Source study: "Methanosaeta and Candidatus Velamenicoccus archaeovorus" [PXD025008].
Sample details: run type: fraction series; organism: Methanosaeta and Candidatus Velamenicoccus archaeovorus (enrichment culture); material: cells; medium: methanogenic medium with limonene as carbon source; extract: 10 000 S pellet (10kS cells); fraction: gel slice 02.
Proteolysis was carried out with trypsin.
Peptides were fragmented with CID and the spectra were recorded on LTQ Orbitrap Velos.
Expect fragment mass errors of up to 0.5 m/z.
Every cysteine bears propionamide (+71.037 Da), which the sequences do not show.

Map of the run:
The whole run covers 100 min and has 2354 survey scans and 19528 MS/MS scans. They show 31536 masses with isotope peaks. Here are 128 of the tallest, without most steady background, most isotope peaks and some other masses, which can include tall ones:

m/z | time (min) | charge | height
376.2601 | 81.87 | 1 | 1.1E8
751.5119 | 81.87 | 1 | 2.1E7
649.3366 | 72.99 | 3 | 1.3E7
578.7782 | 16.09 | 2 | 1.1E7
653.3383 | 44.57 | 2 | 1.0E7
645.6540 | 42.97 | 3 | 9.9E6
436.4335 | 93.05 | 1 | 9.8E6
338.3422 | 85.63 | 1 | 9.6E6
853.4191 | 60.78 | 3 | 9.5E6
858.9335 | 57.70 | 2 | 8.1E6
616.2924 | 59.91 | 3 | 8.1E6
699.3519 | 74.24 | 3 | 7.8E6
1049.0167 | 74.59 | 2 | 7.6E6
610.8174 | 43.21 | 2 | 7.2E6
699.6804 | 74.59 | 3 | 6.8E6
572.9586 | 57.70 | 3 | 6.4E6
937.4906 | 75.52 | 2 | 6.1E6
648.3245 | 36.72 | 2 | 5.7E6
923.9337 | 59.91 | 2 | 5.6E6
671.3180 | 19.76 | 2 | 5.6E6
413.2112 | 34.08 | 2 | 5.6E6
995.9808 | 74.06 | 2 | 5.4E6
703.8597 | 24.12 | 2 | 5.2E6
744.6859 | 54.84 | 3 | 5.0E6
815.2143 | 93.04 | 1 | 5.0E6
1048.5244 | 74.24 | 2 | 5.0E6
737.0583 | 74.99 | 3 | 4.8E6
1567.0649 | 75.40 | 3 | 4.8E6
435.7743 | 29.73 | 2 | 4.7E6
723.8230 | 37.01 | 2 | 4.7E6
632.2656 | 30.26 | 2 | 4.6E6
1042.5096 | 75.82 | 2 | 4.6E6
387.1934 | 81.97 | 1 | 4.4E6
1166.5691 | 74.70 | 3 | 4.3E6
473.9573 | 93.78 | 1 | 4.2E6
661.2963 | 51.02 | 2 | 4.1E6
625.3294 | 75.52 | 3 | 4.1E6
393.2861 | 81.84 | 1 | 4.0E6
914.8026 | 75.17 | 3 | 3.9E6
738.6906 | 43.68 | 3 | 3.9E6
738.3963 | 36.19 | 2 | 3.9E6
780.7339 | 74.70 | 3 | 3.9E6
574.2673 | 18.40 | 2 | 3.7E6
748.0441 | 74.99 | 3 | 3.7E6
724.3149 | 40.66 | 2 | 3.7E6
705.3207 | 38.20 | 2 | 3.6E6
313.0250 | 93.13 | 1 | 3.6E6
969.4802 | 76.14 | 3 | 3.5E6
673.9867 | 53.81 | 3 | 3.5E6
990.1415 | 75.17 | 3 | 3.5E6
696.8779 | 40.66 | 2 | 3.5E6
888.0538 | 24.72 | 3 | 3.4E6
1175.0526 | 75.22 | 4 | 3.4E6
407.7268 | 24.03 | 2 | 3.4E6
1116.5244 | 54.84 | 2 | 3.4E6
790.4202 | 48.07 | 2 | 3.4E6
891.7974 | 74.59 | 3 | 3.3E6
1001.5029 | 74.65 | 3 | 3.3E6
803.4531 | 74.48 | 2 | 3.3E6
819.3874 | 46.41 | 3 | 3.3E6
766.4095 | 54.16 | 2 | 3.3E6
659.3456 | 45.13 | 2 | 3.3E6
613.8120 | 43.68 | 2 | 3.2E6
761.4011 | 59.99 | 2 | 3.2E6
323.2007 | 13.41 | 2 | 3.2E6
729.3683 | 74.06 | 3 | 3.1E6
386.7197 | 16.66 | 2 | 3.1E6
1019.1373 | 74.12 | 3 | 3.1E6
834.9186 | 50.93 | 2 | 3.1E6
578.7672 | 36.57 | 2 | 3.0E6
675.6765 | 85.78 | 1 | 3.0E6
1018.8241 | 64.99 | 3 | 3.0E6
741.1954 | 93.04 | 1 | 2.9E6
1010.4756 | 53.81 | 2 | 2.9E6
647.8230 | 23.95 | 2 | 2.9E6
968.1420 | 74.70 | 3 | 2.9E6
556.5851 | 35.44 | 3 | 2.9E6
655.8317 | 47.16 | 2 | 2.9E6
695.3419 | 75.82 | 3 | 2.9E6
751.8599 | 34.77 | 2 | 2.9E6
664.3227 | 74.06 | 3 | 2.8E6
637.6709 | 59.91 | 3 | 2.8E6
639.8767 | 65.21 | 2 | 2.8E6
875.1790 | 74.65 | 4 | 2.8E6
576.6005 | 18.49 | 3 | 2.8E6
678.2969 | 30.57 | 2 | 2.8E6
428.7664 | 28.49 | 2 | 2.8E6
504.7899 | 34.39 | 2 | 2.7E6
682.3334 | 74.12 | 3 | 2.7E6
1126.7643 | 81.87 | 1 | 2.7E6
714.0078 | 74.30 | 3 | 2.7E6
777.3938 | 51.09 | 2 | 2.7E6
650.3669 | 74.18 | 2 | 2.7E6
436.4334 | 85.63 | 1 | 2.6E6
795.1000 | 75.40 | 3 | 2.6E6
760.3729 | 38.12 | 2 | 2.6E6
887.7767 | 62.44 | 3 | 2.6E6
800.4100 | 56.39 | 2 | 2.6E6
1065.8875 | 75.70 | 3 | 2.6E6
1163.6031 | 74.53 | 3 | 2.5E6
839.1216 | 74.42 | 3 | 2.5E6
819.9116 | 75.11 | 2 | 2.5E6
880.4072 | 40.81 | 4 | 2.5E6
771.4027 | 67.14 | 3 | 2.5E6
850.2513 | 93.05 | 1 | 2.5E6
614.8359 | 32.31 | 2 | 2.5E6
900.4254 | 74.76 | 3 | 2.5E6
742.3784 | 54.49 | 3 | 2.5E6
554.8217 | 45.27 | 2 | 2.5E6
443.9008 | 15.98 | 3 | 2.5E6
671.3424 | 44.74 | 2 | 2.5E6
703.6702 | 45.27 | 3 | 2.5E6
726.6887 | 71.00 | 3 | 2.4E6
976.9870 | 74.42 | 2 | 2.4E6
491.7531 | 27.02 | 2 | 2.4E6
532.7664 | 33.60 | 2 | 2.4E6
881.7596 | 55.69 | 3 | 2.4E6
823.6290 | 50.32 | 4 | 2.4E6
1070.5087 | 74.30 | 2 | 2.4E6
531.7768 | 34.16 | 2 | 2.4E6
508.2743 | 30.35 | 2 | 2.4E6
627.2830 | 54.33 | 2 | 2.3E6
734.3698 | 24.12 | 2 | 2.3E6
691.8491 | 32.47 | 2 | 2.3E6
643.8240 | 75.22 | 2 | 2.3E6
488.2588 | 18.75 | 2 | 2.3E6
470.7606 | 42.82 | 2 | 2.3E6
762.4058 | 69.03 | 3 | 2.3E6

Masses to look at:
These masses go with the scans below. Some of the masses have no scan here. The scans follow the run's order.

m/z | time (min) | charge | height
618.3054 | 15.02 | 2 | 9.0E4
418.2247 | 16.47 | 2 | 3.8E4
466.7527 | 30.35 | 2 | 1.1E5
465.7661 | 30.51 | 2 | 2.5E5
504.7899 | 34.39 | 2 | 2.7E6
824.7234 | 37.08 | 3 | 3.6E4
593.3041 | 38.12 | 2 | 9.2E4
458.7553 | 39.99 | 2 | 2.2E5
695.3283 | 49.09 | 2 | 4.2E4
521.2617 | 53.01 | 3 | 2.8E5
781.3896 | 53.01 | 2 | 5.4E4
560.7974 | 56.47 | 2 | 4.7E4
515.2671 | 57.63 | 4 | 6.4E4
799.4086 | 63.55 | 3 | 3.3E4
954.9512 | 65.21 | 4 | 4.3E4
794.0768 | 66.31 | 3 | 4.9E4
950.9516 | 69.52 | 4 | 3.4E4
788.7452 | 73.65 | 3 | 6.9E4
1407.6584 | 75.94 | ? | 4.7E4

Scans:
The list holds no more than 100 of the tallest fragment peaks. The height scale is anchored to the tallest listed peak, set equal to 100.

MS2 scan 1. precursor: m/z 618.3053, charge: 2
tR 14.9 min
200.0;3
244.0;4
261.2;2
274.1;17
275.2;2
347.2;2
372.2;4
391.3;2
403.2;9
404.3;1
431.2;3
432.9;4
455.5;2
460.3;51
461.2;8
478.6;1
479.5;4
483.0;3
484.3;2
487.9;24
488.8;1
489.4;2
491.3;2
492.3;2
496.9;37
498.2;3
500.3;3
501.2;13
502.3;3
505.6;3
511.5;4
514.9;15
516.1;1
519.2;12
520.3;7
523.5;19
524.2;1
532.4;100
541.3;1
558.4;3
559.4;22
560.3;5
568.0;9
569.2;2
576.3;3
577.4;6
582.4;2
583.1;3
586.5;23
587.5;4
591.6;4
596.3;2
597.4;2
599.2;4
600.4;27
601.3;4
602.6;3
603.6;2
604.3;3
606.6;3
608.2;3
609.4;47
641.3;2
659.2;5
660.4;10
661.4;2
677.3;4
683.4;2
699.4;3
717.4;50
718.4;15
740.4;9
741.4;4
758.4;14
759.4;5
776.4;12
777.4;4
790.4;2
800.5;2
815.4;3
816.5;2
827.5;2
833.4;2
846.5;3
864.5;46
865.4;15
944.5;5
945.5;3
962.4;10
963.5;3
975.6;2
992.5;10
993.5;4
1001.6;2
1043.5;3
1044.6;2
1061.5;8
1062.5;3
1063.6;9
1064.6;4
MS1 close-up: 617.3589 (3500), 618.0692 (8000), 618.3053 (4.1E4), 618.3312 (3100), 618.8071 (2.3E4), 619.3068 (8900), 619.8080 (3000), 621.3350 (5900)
Matched peaks:
mz,ion
274.1,y2
403.2,y3
460.3,y4
559.4,y5
660.4,y6
717.4,y7
864.5,y8
992.5,y9
496.9,y9^2
1063.6,y10
532.4,y10^2
568.0,y11^2
372.2,b4
519.2,b5
576.3,b6
677.3,b7
776.4,b8
833.4,b9
962.4,b10
1061.5,b11
699.4,y7-H2O
846.5,y8-H2O
975.6,y9-NH3
487.9,y9-H2O^2
523.5,y10-H2O^2
501.2,b5-H2O
659.2,b7-H2O
758.4,b8-H2O
815.4,b9-H2O
944.5,b10-H2O
1043.5,b11-H2O
609.4,p-H2O^2
404.3,y3+i
461.2,y4+i
560.3,y5+i
661.4,y6+i
718.4,y7+i
777.4,b8+i
865.4,y8+i
963.5,b10+i
993.5,y9+i
1044.6,b11-H2O+i
1062.5,b11+i
1064.6,y10+i
ID: TAAQM[+15.9949]GTVGEVR, 0.99

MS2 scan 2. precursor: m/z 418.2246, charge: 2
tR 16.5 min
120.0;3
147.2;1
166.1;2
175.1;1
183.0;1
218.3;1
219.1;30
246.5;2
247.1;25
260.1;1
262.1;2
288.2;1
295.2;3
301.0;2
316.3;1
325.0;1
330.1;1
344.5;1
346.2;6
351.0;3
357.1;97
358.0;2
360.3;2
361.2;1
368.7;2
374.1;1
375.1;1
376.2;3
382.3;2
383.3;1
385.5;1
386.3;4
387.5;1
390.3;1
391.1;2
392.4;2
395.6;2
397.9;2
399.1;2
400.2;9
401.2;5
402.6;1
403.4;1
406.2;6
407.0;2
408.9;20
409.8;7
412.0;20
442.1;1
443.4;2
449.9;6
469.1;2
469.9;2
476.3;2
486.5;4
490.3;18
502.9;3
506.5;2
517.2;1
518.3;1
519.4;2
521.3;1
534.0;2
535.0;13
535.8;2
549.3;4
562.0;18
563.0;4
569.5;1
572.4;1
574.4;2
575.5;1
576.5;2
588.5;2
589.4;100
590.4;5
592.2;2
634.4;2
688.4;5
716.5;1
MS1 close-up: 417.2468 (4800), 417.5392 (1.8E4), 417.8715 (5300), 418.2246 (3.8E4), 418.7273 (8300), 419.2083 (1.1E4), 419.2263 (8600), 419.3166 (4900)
Matched peaks:
mz,ion
376.2,y3
490.3,y4
589.4,y5
295.2,y5^2
688.4,y6
247.1,b2
346.2,b3
219.1,a2
590.4,y5+i
ID: FVVNNSR, 0.99

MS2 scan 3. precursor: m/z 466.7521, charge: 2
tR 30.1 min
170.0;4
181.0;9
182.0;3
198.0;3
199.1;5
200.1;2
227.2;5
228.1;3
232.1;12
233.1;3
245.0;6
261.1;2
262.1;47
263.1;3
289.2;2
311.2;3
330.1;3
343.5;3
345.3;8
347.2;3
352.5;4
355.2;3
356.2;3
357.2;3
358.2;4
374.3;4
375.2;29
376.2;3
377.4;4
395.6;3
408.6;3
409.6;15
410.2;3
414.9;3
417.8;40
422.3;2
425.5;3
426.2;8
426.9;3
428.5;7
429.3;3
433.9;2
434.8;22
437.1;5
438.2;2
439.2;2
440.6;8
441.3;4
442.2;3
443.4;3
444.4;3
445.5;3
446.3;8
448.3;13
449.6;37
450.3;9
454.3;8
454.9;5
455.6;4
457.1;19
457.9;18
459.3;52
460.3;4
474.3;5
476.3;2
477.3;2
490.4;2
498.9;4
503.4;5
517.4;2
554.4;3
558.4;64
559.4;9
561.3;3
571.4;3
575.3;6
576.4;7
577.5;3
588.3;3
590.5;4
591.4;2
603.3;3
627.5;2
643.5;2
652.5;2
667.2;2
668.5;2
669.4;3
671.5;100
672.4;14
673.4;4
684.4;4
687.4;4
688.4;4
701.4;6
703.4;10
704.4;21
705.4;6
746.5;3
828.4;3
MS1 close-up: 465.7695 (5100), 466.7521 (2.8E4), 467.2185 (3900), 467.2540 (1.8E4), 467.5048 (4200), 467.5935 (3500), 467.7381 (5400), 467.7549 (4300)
Matched peaks:
mz,ion
232.1,y2
345.3,y3
459.3,y4
558.4,y5
671.5,y6
409.6,y7^2
262.1,b2
375.2,b3
474.3,b4
588.3,b5
701.4,b6
245.0,b2-NH3
357.2,b3-H2O
358.2,b3-NH3
684.4,b6-NH3
347.2,a3
376.2,b3+i
460.3,y4+i
559.4,y5+i
672.4,y6+i
ID: NM[+15.9949]LVNLGR, 0.99

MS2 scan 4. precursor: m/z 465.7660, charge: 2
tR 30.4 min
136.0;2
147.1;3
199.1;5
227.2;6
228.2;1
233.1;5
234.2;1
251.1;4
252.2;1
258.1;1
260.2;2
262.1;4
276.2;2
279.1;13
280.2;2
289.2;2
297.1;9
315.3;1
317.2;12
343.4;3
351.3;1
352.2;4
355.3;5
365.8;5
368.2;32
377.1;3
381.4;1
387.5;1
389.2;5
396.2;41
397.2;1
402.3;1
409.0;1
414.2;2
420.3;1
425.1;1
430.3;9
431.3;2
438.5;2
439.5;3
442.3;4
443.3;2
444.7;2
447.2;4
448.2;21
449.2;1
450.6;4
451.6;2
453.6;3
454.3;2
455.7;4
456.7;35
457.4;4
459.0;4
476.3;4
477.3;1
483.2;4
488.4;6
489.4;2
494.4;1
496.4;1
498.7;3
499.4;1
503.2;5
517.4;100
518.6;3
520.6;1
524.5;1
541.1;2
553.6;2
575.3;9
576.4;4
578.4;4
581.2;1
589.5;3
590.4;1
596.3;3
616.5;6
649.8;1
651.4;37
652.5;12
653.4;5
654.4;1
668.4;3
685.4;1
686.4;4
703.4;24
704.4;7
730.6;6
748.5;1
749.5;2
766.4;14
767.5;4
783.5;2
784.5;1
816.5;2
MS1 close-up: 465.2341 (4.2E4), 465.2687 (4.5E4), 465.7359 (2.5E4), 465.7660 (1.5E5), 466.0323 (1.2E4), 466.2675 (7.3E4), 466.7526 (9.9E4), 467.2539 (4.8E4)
Matched peaks:
mz,ion
147.1,y1
317.2,y3
430.3,y4
517.4,y5
616.5,y6
730.6,y7
365.8,y7^2
414.2,b4
297.1,b3-H2O
396.2,b4-H2O
483.2,b5-H2O
596.3,b6-H2O
766.4,b8-H2O
456.7,p-H2O^2
431.3,y4+i
518.6,y5+i
ID: EANVSLGLK, 0.99

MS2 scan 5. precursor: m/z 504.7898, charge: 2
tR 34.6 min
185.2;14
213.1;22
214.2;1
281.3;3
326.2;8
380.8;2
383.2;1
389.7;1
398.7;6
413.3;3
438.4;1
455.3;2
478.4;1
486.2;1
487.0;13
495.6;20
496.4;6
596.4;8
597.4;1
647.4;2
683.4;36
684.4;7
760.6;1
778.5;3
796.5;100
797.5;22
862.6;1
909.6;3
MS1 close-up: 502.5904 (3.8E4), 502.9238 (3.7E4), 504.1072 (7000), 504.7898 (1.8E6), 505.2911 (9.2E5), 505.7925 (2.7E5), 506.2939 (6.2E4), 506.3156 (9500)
Matched peaks: -
ID: no confident match

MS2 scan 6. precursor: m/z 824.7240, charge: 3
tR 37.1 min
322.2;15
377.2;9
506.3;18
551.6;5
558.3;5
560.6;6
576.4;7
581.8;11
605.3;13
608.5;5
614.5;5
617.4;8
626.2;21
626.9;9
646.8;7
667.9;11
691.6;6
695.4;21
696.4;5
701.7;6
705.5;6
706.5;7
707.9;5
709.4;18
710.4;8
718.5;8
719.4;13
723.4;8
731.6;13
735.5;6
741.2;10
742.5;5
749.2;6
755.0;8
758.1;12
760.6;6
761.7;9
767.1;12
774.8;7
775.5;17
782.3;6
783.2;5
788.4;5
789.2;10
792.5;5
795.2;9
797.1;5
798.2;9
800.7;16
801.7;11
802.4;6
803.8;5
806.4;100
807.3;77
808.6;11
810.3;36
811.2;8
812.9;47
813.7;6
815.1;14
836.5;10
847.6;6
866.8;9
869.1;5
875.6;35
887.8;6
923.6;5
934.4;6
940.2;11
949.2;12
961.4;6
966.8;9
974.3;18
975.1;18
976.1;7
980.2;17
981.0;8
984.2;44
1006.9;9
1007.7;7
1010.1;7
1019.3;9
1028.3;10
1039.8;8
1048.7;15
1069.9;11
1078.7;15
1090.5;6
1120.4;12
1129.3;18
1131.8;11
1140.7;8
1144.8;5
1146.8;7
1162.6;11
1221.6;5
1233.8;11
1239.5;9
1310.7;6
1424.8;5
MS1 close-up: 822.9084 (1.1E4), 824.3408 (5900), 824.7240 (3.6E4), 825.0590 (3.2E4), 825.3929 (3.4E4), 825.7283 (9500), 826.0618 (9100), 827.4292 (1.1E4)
Matched peaks:
mz,ion
377.2,y3
506.3,y4
605.3,y5
719.4,y6
847.6,y7
961.4,y8
1162.6,y10
581.8,y10^2
1233.8,y11
617.4,y11^2
667.9,y12^2
718.5,y13^2
775.5,y14^2
875.6,y16^2
949.2,y17^2
1028.3,y19^2
1078.7,y20^2
1129.3,y21^2
576.4,b6
723.4,b7
836.5,b8
923.6,b9
1239.5,b12
1310.7,b13
1424.8,b14
812.9,b16^2
934.4,b18^2
984.2,b19^2
940.2,y17-H2O^2
558.3,b6-H2O
1221.6,b12-H2O
975.1,b19-H2O^2
1048.7,b20^2 or y9
ID: NTTTSAFLSNTTANSNQNVETTR, 0.99

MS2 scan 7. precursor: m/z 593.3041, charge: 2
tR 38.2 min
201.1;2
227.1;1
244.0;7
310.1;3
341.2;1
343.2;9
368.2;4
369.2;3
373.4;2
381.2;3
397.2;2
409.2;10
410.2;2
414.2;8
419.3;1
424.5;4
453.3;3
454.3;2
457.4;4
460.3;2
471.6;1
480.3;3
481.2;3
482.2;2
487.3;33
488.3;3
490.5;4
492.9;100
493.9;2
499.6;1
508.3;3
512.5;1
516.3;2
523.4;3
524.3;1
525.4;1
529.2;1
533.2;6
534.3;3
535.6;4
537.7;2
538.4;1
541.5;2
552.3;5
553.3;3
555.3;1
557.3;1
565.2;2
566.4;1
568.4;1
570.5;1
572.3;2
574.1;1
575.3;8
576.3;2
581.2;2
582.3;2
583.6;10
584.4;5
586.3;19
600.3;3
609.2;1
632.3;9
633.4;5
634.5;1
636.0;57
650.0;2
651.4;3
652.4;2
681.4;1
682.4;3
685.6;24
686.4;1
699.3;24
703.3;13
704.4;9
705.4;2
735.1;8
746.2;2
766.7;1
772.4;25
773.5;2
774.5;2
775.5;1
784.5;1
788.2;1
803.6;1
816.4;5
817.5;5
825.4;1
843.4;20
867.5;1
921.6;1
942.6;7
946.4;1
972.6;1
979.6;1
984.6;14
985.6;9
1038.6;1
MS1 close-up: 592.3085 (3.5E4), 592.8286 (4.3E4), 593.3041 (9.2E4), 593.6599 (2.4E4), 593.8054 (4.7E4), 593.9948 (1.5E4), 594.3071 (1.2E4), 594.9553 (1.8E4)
Matched peaks:
mz,ion
487.3,y5
586.3,y6
772.4,y7
843.4,y8
942.6,y9
244.0,b2
343.2,b3
414.2,b4
600.3,b5
699.3,b6
397.2,b4-NH3
582.3,b5-H2O
572.3,a5
488.3,y5+i
773.5,y7+i
ID: DQVAWVPASGR, 0.99

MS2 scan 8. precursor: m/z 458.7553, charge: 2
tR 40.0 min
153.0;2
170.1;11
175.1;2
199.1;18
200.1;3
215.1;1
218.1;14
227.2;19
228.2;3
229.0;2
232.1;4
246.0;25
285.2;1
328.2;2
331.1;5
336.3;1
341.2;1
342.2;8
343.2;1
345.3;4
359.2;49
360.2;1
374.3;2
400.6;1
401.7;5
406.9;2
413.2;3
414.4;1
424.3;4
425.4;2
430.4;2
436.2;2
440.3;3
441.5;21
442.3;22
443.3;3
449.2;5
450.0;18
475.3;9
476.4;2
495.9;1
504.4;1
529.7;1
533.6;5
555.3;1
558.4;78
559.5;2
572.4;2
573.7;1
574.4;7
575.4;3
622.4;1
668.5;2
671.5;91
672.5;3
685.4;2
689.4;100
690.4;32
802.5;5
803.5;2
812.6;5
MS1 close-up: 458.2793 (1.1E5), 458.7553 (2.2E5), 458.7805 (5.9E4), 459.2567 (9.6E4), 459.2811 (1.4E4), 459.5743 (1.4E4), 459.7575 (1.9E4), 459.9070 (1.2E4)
Relative to scan 3, the neutral mass is about 15.99 Da lighter. The peaks in common include that scan's y2, y3, y5 and y6. Moved by the same mass, divided by the ion's charge: scan 3's b2 to 246.0, b3 to 359.2, b6 to 685.4, y7^2 to 401.7.
Matched peaks:
mz,ion
175.1,y1
232.1,y2
345.3,y3
558.4,y5
671.5,y6
802.5,y7
401.7,y7^2
246.0,b2
359.2,b3
685.4,b6
442.3,y4-NH3
342.2,b3-NH3
440.3,b4-H2O
218.1,a2
430.4,a4
450.0,p-H2O^2
360.2,b3+i
443.3,y4-NH3+i
559.5,y5+i
672.5,y6+i
803.5,y7+i
ID: NMLVNLGR, 0.98

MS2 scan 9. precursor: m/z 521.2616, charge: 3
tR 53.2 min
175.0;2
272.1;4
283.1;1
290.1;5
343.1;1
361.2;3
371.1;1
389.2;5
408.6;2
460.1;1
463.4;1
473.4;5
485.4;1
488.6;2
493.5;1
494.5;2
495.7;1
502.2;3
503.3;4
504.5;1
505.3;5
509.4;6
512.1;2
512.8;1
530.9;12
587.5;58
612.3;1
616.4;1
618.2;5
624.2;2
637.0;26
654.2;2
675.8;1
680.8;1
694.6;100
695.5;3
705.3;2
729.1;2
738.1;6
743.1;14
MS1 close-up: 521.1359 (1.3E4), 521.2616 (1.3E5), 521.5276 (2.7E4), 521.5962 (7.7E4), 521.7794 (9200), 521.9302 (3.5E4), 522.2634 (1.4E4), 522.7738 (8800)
Matched peaks:
mz,ion
473.4,y8^2
530.9,y9^2
587.5,y10^2
637.0,y11^2
738.1,y13^2
290.1,b3
389.2,b4
502.2,b5
272.1,b3-H2O
361.2,a4
694.6,y12^2 or b13^2
ID: SSDVIDEAEEAIKR, 0.99

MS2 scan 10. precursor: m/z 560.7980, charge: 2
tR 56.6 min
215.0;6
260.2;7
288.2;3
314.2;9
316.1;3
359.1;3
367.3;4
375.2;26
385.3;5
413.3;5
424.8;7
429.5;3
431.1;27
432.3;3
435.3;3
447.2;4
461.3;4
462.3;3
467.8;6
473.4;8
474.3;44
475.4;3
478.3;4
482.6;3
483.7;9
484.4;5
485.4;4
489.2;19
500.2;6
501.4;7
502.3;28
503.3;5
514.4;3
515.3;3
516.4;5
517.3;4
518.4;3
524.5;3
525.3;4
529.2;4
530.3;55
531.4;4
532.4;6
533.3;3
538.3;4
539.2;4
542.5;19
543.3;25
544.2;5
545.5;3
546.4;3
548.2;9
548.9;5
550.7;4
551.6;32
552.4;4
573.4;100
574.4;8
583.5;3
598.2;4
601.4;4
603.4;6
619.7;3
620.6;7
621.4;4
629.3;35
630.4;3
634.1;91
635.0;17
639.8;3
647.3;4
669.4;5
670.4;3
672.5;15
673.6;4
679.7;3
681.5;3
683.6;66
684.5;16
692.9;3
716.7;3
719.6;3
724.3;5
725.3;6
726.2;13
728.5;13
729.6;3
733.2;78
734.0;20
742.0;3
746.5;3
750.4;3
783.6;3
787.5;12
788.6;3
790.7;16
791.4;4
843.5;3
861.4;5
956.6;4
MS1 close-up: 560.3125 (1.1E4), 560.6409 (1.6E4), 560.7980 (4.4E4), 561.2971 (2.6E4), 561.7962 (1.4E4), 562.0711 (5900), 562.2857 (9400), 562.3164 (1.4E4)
Matched peaks:
mz,ion
260.2,y2
375.2,y3
474.3,y4
573.4,y5
672.5,y6
787.5,y7
548.2,b5
647.3,b6
746.5,b7
861.4,b8
316.1,b3-H2O
431.1,b4-H2O
530.3,b5-H2O
629.3,b6-H2O
728.5,b7-H2O
551.6,p-H2O^2
432.3,b4-H2O+i
475.4,y4+i
531.4,b5-H2O+i
574.4,y5+i
630.4,b6-H2O+i
673.6,y6+i
729.6,b7-H2O+i
788.6,y7+i
ID: EGFDVVVDLK, 0.99

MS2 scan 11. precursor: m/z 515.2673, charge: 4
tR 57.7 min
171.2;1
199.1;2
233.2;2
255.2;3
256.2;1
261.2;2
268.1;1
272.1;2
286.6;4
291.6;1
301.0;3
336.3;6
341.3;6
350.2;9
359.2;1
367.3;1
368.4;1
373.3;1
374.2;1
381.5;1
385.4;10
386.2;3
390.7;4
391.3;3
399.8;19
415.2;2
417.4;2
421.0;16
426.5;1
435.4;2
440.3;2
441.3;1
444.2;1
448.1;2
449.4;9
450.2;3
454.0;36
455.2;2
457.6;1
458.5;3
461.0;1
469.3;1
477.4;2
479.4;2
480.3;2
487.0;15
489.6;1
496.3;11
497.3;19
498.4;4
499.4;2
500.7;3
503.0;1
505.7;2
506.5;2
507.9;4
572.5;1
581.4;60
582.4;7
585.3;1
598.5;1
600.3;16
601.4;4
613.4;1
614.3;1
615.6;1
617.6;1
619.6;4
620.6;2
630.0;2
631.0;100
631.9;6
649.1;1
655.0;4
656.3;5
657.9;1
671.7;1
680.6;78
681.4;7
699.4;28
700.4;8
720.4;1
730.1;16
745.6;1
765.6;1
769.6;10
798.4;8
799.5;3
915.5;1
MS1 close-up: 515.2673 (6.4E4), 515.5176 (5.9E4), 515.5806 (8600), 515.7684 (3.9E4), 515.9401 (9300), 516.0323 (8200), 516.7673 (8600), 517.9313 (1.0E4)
Matched peaks:
mz,ion
507.9,y9^2
581.4,y10^2
631.0,y11^2
421.0,y11^3
680.6,y12^2
454.0,y12^3
730.1,y13^2
487.0,y13^3
600.3,b6
699.4,b7
350.2,b7^2
798.4,b8
399.8,b8^2
449.4,b9^2
601.4,b6+i
700.4,b7+i
799.5,b8+i
ID: SDKTPAVVVFDHAAMWGVK, 0.99

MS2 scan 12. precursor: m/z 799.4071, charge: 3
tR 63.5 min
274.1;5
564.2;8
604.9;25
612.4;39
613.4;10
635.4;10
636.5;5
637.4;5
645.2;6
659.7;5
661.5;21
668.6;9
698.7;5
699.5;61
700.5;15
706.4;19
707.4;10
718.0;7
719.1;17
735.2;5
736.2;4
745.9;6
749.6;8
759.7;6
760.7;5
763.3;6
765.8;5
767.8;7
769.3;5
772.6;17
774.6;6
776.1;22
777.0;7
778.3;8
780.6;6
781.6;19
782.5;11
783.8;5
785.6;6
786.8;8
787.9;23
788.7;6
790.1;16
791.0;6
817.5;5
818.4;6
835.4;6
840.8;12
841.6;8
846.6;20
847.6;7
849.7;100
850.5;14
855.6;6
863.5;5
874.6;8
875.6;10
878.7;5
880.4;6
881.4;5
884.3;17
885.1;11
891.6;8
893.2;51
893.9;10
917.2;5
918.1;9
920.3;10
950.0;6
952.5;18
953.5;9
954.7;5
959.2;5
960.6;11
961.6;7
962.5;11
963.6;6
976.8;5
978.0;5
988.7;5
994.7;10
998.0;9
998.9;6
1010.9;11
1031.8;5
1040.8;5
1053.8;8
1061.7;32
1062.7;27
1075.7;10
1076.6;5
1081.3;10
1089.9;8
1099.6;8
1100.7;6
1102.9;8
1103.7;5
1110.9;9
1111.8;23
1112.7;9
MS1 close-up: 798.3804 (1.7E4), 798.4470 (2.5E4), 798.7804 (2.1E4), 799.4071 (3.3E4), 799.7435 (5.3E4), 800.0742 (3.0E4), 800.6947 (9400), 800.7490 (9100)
Matched peaks:
mz,ion
612.4,y5
699.5,y6
846.6,y7
960.6,y8
1075.7,y9
668.6,y11^2
718.0,y12^2
774.6,y13^2
1089.9,y18^2
637.4,b5
962.5,b8
1061.7,b9
604.9,b10^2
661.5,b11^2
719.1,b12^2
849.7,b14^2
893.2,b15^2
998.0,b17^2
1111.8,b19^2
706.4,a6
776.1,b13^2 or y19^3
613.4,y5+i
700.5,y6+i
847.6,y7+i
961.6,y8+i
963.6,b8+i
1062.7,b9+i
1076.6,y9+i
ID: AM[+15.9949]VYRPDIVM[+15.9949]LDNFSPLQVR, 0.99

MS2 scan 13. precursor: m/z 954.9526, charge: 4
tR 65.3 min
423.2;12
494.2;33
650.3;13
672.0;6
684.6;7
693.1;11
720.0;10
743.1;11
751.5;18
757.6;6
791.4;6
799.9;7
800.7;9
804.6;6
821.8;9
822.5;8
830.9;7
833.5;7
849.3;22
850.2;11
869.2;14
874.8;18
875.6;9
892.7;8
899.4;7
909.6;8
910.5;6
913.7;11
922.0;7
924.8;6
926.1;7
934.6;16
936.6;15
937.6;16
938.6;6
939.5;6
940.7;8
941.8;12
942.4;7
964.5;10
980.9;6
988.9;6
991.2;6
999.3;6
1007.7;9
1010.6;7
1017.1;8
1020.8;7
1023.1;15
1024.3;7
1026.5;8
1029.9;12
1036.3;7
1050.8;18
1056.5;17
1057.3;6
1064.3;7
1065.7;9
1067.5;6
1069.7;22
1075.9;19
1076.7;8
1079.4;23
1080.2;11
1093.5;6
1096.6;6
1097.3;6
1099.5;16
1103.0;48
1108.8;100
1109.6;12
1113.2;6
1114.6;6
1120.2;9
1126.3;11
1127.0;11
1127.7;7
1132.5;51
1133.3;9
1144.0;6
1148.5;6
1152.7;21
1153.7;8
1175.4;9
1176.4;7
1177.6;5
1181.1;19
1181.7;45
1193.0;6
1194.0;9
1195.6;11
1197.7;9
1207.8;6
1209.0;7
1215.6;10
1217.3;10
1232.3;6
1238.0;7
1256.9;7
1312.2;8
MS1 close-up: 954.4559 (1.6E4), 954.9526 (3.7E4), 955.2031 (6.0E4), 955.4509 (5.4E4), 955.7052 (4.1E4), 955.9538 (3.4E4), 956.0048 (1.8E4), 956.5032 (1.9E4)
Matched peaks:
mz,ion
423.2,y3
650.3,y6
751.5,y7
909.6,y9
1195.6,y12
743.1,b13^2
799.9,b14^2
849.3,b15^2
913.7,b16^2
1079.4,b19^2
1152.7,b20^2
1181.1,b21^2
1132.5,b32^3
494.2,y4 or b4
1108.8,y31^3 or b31^3
910.5,y9+i
ID: NIEHIPHEWGTAVNVQTMVFGNM[+15.9949]GNDSATGVAFTR, 0.98

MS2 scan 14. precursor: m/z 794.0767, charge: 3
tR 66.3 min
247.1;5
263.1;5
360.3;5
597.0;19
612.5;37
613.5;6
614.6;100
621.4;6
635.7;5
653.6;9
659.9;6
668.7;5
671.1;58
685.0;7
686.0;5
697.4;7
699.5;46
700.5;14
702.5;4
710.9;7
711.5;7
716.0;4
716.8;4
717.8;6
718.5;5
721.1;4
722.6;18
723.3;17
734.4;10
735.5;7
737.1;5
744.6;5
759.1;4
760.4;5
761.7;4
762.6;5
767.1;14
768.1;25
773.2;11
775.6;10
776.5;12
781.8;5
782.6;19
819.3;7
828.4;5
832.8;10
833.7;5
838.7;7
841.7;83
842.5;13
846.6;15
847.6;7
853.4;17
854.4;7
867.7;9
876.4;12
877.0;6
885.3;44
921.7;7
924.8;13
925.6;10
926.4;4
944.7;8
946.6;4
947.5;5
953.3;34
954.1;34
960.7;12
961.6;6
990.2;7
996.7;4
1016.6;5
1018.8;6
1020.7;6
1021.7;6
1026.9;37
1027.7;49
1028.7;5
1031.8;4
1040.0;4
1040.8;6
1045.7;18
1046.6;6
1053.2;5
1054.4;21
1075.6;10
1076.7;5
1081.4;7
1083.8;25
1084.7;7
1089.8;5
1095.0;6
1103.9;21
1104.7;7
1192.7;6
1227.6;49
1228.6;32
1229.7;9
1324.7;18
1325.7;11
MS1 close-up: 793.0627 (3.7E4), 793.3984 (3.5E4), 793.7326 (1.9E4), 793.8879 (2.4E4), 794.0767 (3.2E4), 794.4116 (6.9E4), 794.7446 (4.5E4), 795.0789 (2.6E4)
Compared with scan 12, the neutral mass is about 15.99 Da lighter. Recurring here: scan 12's y5, y6, y7, y8, y9, y11^2 and y18^2. Shifted by that mass, divided by the ion's charge: that scan's b5 to 621.4, b8 to 946.6, b9 to 1045.7, b10^2 to 597.0, b11^2 to 653.6.
Matched peaks:
mz,ion
612.5,y5
699.5,y6
846.6,y7
960.7,y8
1075.6,y9
668.7,y11^2
1089.8,y18^2
621.4,b5
946.6,b8
1045.7,b9
1192.7,b10
597.0,b10^2
653.6,b11^2
768.1,b13^2
841.7,b14^2
885.3,b15^2
990.2,b17^2
1054.4,b18^2
1103.9,b19^2
1027.7,b9-H2O
924.8,b16-H2O^2
613.5,y5+i
700.5,y6+i
847.6,y7+i
961.6,y8+i
1046.6,b9+i
1076.7,y9+i
ID: AMVYRPDIVM[+15.9949]LDNFSPLQVR, 0.99

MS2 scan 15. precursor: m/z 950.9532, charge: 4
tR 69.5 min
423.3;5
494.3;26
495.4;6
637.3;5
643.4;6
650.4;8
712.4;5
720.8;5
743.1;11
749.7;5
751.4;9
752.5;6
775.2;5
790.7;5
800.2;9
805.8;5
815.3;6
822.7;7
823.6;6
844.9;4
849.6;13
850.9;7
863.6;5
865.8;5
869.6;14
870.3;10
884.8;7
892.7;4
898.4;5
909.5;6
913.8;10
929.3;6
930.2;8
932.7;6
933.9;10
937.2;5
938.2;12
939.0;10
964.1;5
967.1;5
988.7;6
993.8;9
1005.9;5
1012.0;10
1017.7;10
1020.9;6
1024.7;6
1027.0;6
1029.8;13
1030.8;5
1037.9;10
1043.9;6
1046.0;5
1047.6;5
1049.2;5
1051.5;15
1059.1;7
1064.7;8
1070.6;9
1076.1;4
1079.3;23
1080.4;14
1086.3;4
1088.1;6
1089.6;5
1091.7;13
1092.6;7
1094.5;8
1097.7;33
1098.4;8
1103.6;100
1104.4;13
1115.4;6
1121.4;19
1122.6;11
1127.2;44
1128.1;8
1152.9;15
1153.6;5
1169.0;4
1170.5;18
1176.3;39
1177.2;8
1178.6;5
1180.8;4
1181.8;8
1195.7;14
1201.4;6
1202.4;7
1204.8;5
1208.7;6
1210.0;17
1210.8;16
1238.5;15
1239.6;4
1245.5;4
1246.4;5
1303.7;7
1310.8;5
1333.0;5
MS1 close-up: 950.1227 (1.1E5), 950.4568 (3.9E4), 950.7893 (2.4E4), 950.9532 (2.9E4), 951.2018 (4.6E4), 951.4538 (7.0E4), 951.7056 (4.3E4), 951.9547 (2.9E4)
Against scan 13, this peptide measures about 16.00 Da lighter. The peaks in common include scan 13's b16^2, b19^2, b20^2, y3, y6, y7, y9 and y12. Moved by the same mass, divided by the ion's charge: scan 13's b32^3 to 1127.2.
Matched peaks:
mz,ion
423.3,y3
650.4,y6
751.4,y7
909.5,y9
1195.7,y12
938.2,y18^2
1208.7,y23^2
743.1,b13^2
800.2,b14^2
849.6,b15^2
913.8,b16^2
1029.8,b18^2
1079.3,b19^2
1152.9,b20^2
1238.5,b22^2
869.6,b23^3
1017.7,b28^3
1051.5,b29^3
1127.2,b32^3
1176.3,b33^3
1210.0,b34^3
494.3,y4 or b4
1103.6,y31^3 or b31^3
ID: NIEHIPHEWGTAVNVQTMVFGNMGNDSATGVAFTR, 0.99

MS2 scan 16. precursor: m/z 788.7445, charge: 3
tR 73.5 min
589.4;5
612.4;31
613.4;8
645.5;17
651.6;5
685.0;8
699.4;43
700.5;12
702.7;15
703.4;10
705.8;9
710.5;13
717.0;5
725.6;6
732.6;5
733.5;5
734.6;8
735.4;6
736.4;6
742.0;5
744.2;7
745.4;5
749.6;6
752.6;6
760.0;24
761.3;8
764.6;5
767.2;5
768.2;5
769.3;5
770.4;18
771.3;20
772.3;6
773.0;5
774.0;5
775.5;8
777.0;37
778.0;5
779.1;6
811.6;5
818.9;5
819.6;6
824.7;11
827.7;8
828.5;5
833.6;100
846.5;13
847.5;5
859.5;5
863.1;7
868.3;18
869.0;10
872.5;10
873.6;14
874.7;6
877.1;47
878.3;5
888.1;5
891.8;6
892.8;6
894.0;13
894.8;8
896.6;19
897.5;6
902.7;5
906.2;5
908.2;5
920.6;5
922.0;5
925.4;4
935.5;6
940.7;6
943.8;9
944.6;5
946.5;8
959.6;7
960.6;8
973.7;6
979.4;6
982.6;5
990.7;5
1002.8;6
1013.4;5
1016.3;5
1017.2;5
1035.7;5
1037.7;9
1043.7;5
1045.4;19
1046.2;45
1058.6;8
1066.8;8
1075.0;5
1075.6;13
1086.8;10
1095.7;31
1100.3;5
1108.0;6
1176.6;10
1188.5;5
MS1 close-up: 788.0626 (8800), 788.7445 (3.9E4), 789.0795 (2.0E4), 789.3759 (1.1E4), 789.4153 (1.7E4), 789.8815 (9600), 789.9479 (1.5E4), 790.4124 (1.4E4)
Compared with scan 14, this peptide measures about 16.00 Da lighter. Recurring here: that scan's b8, y5, y6, y7, y8 and y9. Moved by the same mass, divided by the ion's charge: that scan's b10 to 1176.6, b11^2 to 645.5, b13^2 to 760.0, b14^2 to 833.6, b15^2 to 877.1.
Matched peaks:
mz,ion
612.4,y5
699.4,y6
846.5,y7
960.6,y8
1075.6,y9
872.5,y15^2
946.5,b8
1176.6,b10
645.5,b11^2
760.0,b13^2
833.6,b14^2
877.1,b15^2
1046.2,b18^2
1095.7,b19^2
1086.8,b19-H2O^2
613.4,y5+i
700.5,y6+i
847.5,y7+i
ID: AMVYRPDIVMLDNFSPLQVR, 0.99

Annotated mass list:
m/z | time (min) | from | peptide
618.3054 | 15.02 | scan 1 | TAAQM[+15.9949]GTVGEVR
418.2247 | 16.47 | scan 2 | FVVNNSR
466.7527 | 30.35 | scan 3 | NM[+15.9949]LVNLGR
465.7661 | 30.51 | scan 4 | EANVSLGLK
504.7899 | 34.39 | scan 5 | unknown
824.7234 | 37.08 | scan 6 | NTTTSAFLSNTTANSNQNVETTR
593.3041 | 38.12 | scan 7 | DQVAWVPASGR
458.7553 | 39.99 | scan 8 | NMLVNLGR
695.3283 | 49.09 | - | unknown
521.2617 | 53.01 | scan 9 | SSDVIDEAEEAIKR
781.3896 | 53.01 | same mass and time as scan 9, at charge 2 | SSDVIDEAEEAIKR
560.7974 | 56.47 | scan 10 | EGFDVVVDLK
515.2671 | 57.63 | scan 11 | SDKTPAVVVFDHAAMWGVK
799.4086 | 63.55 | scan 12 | AM[+15.9949]VYRPDIVM[+15.9949]LDNFSPLQVR
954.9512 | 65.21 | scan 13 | NIEHIPHEWGTAVNVQTMVFGNM[+15.9949]GNDSATGVAFTR
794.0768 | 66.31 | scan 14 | AMVYRPDIVM[+15.9949]LDNFSPLQVR
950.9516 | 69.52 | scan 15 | NIEHIPHEWGTAVNVQTMVFGNMGNDSATGVAFTR
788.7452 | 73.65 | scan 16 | AMVYRPDIVMLDNFSPLQVR
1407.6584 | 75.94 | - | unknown